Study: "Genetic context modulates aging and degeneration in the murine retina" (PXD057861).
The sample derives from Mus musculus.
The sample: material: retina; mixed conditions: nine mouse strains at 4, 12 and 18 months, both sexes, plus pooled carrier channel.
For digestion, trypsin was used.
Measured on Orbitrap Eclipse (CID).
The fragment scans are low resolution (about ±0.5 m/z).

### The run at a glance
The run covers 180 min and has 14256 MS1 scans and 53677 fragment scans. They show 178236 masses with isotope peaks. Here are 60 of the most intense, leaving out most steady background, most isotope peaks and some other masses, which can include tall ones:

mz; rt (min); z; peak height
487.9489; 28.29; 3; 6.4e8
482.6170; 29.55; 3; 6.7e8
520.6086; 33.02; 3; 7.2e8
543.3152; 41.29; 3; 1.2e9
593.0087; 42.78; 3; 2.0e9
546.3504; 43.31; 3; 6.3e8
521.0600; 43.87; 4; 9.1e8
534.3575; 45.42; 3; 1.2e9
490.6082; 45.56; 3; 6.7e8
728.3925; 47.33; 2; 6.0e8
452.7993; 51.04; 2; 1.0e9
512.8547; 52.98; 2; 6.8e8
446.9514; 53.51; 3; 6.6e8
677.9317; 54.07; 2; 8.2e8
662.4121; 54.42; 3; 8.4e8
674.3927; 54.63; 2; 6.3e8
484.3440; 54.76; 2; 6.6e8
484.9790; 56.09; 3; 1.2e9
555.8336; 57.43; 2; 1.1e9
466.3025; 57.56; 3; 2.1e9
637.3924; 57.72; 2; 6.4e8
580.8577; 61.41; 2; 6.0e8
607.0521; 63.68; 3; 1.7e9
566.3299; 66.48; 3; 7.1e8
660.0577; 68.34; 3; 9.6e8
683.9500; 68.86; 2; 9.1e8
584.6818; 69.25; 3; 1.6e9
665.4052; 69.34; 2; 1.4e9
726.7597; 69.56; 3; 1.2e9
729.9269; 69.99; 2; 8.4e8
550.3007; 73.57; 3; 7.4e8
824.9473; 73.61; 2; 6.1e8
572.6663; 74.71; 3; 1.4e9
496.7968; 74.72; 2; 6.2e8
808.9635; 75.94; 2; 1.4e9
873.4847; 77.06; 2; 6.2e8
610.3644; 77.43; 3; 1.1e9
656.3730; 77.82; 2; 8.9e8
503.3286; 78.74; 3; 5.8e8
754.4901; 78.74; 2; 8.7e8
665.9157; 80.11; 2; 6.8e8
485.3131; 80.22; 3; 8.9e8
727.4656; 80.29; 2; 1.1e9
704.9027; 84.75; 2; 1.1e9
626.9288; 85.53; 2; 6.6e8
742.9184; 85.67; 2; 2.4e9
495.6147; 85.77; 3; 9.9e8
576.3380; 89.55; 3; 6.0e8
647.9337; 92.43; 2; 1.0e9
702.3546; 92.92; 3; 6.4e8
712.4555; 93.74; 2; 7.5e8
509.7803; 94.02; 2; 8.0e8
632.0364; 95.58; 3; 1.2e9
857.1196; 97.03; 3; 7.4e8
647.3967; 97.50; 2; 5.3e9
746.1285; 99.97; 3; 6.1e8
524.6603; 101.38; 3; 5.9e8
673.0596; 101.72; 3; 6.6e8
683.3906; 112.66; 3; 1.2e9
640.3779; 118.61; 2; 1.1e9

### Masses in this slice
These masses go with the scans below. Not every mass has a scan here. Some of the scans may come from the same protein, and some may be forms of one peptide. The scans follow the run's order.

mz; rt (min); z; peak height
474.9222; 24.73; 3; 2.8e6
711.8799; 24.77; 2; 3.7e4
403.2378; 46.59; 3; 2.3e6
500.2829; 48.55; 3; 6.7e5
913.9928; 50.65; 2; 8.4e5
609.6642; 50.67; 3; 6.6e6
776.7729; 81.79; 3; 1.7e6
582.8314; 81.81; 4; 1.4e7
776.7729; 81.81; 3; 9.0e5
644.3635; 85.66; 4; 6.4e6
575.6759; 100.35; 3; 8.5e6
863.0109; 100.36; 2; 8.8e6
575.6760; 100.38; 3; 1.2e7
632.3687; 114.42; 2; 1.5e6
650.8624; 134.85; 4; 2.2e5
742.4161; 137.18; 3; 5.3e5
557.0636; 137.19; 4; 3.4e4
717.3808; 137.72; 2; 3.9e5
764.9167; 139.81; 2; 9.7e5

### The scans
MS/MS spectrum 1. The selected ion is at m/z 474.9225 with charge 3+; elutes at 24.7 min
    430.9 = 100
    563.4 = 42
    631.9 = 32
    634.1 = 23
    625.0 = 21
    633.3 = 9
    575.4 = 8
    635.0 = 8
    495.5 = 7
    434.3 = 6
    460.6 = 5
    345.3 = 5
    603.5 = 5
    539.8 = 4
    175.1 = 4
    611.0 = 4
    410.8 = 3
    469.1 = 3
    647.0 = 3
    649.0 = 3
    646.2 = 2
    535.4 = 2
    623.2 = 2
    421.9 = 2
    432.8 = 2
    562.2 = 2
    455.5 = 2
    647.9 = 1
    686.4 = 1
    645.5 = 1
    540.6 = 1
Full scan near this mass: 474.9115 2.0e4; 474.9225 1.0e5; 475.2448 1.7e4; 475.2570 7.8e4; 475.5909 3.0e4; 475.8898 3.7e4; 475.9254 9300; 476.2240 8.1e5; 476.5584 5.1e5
Annotation: 175.1 y1, 345.3 y3, 603.5 y5, 430.9 y7²⁺, 495.5 y8²⁺, 434.3 b1, 563.4 b2, 410.8 b4²⁺, 539.8 b6²⁺, 575.4 b7²⁺, 625.0 b8²⁺, 535.4 a2
Best candidate: (tmtpro)-EETREEAVR
How sure: high, 98%

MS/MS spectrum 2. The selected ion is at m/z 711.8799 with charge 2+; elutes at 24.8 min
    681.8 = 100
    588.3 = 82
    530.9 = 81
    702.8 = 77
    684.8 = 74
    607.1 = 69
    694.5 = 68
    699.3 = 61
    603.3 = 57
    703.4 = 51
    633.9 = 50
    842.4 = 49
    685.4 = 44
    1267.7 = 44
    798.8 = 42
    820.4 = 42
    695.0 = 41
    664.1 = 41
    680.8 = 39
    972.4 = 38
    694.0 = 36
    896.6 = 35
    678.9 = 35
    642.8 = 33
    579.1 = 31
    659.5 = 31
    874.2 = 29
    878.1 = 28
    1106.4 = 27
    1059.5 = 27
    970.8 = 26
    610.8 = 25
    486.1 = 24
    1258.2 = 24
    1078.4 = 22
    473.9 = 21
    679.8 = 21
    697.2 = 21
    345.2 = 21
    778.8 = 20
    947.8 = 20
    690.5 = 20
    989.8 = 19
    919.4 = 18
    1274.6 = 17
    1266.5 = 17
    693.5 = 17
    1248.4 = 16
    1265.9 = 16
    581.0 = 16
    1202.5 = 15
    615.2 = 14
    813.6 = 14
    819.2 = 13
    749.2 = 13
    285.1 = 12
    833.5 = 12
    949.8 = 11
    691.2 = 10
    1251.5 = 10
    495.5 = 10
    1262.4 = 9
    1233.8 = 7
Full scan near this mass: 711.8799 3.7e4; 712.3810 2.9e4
The same neutral mass as scan 1, at another charge and at about the same time. Shared peaks include that scan's y3, y5 and y8²⁺.
Annotation: 345.2 y3, 603.3 y5, 495.5 y8²⁺, 664.1 b3, 820.4 b4, 1078.4 b6, 702.8 precursor-H2O²⁺
Best candidate: (tmtpro)-EETREEAVR
How sure: fairly high, 95%

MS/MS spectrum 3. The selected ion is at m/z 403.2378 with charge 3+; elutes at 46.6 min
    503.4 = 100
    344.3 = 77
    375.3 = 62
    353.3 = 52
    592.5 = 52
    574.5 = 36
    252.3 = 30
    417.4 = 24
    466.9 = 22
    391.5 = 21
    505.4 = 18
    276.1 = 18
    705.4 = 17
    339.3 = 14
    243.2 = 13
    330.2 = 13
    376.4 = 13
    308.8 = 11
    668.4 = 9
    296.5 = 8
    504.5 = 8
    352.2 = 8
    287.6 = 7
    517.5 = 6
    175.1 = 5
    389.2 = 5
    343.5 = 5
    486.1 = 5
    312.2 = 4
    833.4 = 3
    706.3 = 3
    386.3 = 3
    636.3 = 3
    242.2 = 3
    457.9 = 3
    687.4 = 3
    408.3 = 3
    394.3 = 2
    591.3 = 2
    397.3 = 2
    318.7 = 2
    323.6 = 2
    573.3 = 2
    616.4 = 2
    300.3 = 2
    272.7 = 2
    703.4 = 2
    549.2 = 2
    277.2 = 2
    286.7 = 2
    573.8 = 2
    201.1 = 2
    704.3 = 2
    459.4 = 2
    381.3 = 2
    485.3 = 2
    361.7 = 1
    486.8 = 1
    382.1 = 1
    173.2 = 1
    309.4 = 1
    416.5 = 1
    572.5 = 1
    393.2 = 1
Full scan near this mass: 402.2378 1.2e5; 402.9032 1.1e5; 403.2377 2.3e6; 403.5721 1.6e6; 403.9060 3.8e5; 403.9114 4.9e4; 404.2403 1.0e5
Annotation: 175.1 y1, 276.1 y2, 375.3 y3, 503.4 y4, 252.3 y4²⁺, 308.8 y5²⁺, 352.2 y6²⁺, 505.4 b2, 592.5 b3, 705.4 b4, 353.3 b4²⁺, 833.4 b5, 466.9 b6²⁺, 517.5 b7²⁺, 243.2 y4-H2O²⁺, 574.5 b3-H2O, 687.4 b4-H2O, 344.3 b4-H2O²⁺, 457.9 b6-H2O²⁺, 504.5 y4 M+1, 706.3 b4 M+1
Best candidate: (tmtpro)-AESLQVTR
How sure: high, 99%

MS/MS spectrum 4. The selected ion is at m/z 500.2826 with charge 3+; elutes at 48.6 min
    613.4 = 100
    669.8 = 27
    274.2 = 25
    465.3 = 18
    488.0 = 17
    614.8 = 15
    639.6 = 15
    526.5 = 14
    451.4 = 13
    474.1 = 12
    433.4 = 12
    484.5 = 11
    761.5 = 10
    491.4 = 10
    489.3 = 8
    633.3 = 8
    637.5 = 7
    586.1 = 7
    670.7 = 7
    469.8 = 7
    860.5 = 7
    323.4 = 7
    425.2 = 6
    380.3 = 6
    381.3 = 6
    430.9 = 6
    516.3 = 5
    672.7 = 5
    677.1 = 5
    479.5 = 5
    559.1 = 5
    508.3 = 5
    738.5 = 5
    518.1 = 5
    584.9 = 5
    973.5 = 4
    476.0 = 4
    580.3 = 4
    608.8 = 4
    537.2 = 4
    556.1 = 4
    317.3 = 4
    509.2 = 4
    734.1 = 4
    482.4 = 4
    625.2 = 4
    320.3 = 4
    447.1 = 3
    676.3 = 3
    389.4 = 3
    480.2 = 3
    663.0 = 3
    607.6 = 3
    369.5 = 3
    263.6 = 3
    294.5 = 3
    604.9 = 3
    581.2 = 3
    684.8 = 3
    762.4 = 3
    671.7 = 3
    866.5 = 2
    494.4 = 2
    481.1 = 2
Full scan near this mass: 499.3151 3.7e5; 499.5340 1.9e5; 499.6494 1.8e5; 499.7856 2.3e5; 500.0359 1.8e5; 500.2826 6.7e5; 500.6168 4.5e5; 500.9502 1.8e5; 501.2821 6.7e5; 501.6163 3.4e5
Annotation: 274.2 y2, 389.4 y3, 526.5 y4, 639.6 y5, 320.3 y5²⁺, 738.5 y6, 866.5 y7, 433.4 b1, 633.3 b3, 761.5 b4, 860.5 b5, 973.5 b6, 613.4 b8²⁺, 508.3 y4-H2O, 489.3 y8-H2O²⁺, 762.4 b4 M+1
Best candidate: (tmtpro)-QAEQVLHDVR
How sure: high, 99%

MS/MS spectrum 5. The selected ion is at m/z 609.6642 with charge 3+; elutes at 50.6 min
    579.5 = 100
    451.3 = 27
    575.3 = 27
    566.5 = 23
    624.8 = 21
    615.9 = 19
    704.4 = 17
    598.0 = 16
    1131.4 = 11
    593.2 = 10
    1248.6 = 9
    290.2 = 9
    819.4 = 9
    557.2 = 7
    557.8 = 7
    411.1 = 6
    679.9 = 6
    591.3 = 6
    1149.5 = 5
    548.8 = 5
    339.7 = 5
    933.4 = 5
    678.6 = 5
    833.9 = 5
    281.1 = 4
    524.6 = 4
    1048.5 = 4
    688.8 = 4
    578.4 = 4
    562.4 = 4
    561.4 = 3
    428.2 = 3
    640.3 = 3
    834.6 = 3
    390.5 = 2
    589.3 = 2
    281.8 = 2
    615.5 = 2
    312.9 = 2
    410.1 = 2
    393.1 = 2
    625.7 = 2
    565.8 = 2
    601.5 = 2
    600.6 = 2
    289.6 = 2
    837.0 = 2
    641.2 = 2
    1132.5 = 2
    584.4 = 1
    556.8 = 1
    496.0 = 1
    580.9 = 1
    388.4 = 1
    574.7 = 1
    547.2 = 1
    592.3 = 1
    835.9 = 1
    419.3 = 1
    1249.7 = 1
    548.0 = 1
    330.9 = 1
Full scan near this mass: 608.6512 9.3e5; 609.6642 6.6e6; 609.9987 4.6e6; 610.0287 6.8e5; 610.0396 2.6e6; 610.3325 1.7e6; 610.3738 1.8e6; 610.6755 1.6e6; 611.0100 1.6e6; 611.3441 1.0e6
Annotation: 451.3 y1, 579.5 y2, 290.2 y2²⁺, 678.6 y3, 339.7 y3²⁺, 390.5 y4²⁺, 591.3 b3, 704.4 b4, 819.4 b5, 933.4 b6, 1048.5 b7, 1149.5 b8, 575.3 b8²⁺, 1248.6 b9, 624.8 b9²⁺, 688.8 b10²⁺, 561.4 y2-H2O, 566.5 b8-H2O²⁺, 615.9 b9-H2O²⁺, 679.9 b10-H2O²⁺, 592.3 b3 M+1, 1249.7 b9 M+1
Best candidate: (tmtpro)-NGDIDNDTVQK(tmtpro)
How sure: high, 99%

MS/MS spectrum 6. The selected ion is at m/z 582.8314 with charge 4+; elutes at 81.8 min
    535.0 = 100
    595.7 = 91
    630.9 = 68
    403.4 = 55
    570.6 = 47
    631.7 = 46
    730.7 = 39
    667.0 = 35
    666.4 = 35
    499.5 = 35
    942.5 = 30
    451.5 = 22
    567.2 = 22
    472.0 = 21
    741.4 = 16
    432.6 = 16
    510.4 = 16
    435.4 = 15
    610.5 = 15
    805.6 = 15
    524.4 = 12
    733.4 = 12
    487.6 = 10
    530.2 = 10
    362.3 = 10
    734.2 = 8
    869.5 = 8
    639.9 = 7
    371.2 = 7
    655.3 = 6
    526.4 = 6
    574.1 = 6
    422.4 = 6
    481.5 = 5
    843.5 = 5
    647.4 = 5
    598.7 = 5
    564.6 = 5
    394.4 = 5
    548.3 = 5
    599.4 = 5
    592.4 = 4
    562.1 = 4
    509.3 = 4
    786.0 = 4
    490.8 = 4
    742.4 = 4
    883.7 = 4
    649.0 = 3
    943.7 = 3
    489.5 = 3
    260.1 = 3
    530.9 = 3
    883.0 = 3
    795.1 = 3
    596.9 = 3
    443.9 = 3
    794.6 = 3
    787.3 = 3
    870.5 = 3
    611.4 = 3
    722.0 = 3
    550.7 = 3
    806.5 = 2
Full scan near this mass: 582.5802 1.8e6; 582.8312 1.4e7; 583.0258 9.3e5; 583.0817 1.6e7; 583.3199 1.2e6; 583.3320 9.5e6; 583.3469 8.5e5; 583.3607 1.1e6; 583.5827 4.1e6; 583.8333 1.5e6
Annotation: 451.5 y1, 564.6 y2, 432.6 y5²⁺, 510.4 y6²⁺, 567.2 y7²⁺, 595.7 y8²⁺, 630.9 y9²⁺, 666.4 y10²⁺, 730.7 y11²⁺, 487.6 y11³⁺, 794.6 y12²⁺, 530.2 y12³⁺, 362.3 b1, 509.3 b2, 610.5 b3, 741.4 b4, 869.5 b5, 435.4 b5²⁺, 499.5 b6²⁺, 535.0 b7²⁺, 570.6 b8²⁺, 733.4 b11²⁺, 611.4 b3 M+1, 742.4 b4 M+1, 870.5 b5 M+1
Best candidate: (tmtpro)-GFTMQQAAGLRPSDLK(tmtpro)
How sure: high, 99%

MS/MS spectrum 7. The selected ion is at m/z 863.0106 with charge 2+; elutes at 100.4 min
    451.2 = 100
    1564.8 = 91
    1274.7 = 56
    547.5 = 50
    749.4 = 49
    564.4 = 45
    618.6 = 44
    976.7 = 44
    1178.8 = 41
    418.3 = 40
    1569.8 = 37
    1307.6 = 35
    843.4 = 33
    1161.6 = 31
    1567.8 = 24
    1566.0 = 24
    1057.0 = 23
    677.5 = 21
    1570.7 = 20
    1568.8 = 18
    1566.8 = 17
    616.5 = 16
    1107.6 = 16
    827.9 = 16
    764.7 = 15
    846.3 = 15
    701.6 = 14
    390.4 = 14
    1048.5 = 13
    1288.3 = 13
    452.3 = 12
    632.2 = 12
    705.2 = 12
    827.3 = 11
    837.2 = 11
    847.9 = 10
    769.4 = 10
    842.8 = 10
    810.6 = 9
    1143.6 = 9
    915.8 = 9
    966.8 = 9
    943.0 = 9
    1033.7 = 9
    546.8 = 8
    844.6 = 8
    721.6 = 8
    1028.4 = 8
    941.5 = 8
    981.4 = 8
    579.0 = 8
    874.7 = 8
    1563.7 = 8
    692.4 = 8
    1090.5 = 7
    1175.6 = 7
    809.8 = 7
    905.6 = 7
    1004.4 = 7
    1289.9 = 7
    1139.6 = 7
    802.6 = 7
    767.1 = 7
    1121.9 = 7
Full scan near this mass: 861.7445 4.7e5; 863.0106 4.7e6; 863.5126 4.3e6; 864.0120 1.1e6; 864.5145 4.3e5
Annotation: 451.2 y1, 564.4 y2, 677.5 y3, 764.7 y4, 976.7 y6, 1107.6 y7, 1178.8 y8, 1307.6 y9, 418.3 b1, 547.5 b2, 618.6 b3, 749.4 b4, 1048.5 b7, 1161.6 b8, 1274.7 b9, 1090.5 y7-NH3, 1289.9 y9-H2O, 1143.6 b8-H2O, 390.4 a1, 452.3 y1 M+1
Best candidate: (tmtpro)-IEAMDPSILK(tmtpro)
How sure: high, 99%

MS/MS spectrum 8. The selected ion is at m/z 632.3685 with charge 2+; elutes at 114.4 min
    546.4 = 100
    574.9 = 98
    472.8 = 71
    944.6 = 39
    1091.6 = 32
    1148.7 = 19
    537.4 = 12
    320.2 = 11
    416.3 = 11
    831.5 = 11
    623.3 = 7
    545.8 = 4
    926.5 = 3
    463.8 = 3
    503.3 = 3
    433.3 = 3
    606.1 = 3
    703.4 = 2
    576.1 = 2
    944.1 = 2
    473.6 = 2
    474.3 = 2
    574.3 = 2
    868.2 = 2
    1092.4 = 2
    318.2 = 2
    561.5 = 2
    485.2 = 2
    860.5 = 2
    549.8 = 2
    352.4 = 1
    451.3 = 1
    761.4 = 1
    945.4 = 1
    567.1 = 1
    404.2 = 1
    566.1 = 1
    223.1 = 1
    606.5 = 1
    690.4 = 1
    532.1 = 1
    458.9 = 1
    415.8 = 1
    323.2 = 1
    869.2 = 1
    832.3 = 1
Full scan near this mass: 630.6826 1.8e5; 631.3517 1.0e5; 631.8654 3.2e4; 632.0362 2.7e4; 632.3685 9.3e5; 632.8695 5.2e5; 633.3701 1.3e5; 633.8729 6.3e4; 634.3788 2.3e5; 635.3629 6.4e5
Annotation: 320.2 y3, 433.3 y4, 503.3 b2, 703.4 b4, 831.5 b5, 944.6 b6, 1091.6 b7, 1148.7 b8, 926.5 b6-H2O, 546.4 a3, 623.3 precursor-H2O²⁺, 832.3 b5 M+1, 1092.4 b7 M+1
Best candidate: (tmtpro)-VVAEQLFGP
How sure: high, 99%

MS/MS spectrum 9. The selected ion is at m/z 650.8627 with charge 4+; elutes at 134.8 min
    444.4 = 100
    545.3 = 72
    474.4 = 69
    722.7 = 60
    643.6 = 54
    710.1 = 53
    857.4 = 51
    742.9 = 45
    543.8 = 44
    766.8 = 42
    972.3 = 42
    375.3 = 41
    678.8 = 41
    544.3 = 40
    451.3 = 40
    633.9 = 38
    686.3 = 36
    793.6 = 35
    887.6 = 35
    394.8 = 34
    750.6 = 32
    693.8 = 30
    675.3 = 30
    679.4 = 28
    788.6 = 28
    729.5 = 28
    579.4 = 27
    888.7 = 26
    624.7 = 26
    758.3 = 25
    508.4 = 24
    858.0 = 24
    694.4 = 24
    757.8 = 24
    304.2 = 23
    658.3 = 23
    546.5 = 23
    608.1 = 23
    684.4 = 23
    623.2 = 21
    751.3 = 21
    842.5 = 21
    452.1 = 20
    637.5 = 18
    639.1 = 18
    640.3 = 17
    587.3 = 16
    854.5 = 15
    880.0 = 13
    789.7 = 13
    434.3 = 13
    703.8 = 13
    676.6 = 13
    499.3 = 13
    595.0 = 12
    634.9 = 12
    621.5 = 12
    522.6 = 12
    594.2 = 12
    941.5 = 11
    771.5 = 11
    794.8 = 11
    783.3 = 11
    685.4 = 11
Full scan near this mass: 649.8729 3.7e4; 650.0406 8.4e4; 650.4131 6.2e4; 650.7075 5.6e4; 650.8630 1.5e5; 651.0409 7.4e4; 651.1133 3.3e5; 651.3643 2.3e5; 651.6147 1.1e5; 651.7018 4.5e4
Annotation: 304.2 y2, 375.3 y3, 474.4 y4, 545.3 y5, 729.5 y7, 842.5 y8, 579.4 y11²⁺, 623.2 y12²⁺, 693.8 y14²⁺, 758.3 y15²⁺, 793.6 y16²⁺, 857.4 y17²⁺, 675.3 b3, 788.6 b4, 887.6 b5, 722.7 b11²⁺, 751.3 b12²⁺, 880.0 b14²⁺, 972.3 b16²⁺, 771.5 b4-NH3, 658.3 y6 or y13²⁺, 789.7 b4 M+1
Best candidate: (tmtpro)-LQELVQAQAASGEELALAVAER
How sure: high, 99%

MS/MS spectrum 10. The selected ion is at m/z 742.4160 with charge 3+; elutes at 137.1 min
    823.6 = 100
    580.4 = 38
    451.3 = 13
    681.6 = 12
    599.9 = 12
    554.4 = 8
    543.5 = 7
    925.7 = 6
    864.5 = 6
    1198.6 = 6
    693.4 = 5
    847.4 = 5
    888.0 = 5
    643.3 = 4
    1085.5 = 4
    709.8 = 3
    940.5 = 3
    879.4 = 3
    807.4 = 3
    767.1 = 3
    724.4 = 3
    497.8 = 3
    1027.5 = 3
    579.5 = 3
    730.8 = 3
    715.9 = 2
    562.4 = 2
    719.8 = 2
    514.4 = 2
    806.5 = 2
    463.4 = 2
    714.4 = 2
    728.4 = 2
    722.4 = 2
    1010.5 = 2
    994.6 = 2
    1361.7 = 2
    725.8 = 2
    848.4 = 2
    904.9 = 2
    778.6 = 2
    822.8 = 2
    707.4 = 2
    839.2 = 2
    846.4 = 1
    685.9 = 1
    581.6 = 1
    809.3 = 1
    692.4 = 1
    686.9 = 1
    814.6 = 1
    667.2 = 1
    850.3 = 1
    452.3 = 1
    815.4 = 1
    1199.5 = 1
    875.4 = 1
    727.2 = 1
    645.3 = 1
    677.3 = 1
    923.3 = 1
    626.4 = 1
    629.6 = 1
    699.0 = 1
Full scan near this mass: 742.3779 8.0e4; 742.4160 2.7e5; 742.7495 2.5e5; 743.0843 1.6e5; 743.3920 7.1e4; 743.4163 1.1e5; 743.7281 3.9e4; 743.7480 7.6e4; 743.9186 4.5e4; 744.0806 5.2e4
Annotation: 451.3 y1, 580.4 y2, 693.4 y3, 807.4 y4, 864.5 y5, 1027.5 y6, 514.4 y6²⁺, 724.4 y9²⁺, 1085.5 b6, 543.5 b6²⁺, 1198.6 b7, 599.9 b7²⁺, 1361.7 b8, 681.6 b8²⁺, 709.8 b9²⁺, 767.1 b10²⁺, 823.6 b11²⁺, 888.0 b12²⁺, 847.4 y5-NH3, 452.3 y1 M+1, 581.6 y2 M+1, 848.4 y5-NH3 M+1, 1199.5 b7 M+1
Best candidate: (tmtpro)-VFNLFC(cam)LYGNIEK(tmtpro)
How sure: high, 99%

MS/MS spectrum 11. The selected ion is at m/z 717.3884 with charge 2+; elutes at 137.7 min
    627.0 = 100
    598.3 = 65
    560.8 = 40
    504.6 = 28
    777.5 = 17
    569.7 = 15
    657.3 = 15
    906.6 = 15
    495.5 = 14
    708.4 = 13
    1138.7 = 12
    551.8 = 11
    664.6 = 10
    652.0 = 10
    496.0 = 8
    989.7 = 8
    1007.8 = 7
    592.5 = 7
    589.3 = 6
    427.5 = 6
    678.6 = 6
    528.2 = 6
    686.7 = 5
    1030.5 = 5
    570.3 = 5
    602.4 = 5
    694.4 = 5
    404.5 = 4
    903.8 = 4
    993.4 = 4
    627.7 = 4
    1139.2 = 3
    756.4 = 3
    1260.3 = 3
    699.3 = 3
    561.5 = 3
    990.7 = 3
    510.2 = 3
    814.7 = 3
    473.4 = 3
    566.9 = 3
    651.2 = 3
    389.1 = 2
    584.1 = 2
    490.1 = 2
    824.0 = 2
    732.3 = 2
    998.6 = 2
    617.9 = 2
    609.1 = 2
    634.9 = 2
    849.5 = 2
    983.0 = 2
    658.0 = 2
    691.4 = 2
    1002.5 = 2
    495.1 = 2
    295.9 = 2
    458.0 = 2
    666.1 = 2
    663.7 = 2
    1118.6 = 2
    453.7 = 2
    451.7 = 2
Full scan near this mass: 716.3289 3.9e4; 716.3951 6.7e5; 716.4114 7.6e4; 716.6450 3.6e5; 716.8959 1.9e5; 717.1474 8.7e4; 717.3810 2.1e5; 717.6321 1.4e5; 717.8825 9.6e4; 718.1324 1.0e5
Annotation: 528.2 y5, 657.3 y6, 1030.5 y9, 404.5 b1, 664.6 b3, 777.5 b4, 906.6 b5, 1007.8 b6, 1138.7 b7, 510.2 y5-H2O, 989.7 b6-H2O, 708.4 precursor-H2O²⁺, 990.7 b6-H2O M+1
Best candidate: (tmtpro)-VFIIETMGGY
How sure: high, 99%

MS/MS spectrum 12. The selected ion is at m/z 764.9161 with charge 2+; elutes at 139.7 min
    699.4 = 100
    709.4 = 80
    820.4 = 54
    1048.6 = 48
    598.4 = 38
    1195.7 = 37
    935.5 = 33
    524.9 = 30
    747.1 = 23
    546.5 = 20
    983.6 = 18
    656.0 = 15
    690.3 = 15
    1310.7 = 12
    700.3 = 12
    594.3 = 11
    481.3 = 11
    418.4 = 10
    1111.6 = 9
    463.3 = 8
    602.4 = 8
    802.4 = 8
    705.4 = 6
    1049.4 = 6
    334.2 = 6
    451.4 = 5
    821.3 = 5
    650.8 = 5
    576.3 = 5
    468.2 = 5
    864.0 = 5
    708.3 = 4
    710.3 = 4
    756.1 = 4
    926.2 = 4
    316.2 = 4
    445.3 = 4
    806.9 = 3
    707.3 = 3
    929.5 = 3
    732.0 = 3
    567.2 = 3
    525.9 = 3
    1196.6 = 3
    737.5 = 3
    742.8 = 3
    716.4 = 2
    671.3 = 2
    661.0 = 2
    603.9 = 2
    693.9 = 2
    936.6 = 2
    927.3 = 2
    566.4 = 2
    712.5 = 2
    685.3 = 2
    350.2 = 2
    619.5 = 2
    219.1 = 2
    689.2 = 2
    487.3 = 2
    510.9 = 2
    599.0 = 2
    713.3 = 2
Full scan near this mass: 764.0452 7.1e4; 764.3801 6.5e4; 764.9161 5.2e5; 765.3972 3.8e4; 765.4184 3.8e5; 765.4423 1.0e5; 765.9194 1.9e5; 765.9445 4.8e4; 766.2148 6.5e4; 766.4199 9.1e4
Annotation: 219.1 y2, 334.2 y3, 481.3 y4, 594.3 y5, 820.4 y7, 983.6 y8, 1111.6 y9, 418.4 b1, 546.5 b2, 709.4 b3, 935.5 b5, 1048.6 b6, 1195.7 b7, 1310.7 b8, 316.2 y3-H2O, 463.3 y4-H2O, 576.3 y5-H2O, 705.4 y6-H2O, 802.4 y7-H2O, 756.1 precursor-H2O²⁺, 710.3 b3 M+1, 821.3 y7 M+1, 936.6 b5 M+1, 1049.4 b6 M+1, 1196.6 b7 M+1
Best candidate: (tmtpro)-LQYPELFDSL
How sure: high, 99%

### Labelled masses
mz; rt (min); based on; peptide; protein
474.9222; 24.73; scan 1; (tmtpro)-EETREEAVR; Rlbp1
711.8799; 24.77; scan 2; (tmtpro)-EETREEAVR; Rlbp1
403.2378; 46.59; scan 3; (tmtpro)-AESLQVTR; Nsf
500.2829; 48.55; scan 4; (tmtpro)-QAEQVLHDVR; Gart
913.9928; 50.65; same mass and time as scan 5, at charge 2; (tmtpro)-NGDIDNDTVQK(tmtpro); Pfkp
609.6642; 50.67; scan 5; (tmtpro)-NGDIDNDTVQK(tmtpro); Pfkp
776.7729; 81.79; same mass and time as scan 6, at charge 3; (tmtpro)-GFTMQQAAGLRPSDLK(tmtpro); Rlbp1
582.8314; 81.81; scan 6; (tmtpro)-GFTMQQAAGLRPSDLK(tmtpro); Rlbp1
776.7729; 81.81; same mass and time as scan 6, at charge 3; (tmtpro)-GFTMQQAAGLRPSDLK(tmtpro); Rlbp1
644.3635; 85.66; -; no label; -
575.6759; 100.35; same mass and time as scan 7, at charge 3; (tmtpro)-IEAMDPSILK(tmtpro); Nsf
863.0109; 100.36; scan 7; (tmtpro)-IEAMDPSILK(tmtpro); Nsf
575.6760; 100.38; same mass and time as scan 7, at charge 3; (tmtpro)-IEAMDPSILK(tmtpro); Nsf
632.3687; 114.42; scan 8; (tmtpro)-VVAEQLFGP; Rlbp1
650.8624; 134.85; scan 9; (tmtpro)-LQELVQAQAASGEELALAVAER; Rlbp1
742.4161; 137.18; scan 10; (tmtpro)-VFNLFC(cam)LYGNIEK(tmtpro); Hnrnpll
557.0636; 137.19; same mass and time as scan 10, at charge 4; (tmtpro)-VFNLFC(cam)LYGNIEK(tmtpro); Hnrnpll
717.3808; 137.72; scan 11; (tmtpro)-VFIIETMGGY; Pfkp (or a close relative)
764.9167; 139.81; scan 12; (tmtpro)-LQYPELFDSL; Rlbp1

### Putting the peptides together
- Scans 1, 2, 6, 8, 9 and 12: 5 peptides of Retinaldehyde-binding protein 1 (Rlbp1, Q9Z275). These scans cover residues 56-64, 66-87, 122-131, 206-221 and 300-308 of its 317 residues.
- Scans 3 and 7: 2 peptides of Vesicle-fusing ATPase (Nsf, P46460). These scans cover residues 152-161 and 470-477 of its 744 residues.
- Scans 5 and 11: 2 peptides of ATP-dependent 6-phosphofructokinase, platelet type (Pfkp, Q9WUA3). These scans cover residues 150-160 and 576-585 of its 784 residues. 1 of the peptides could also come from a close relative.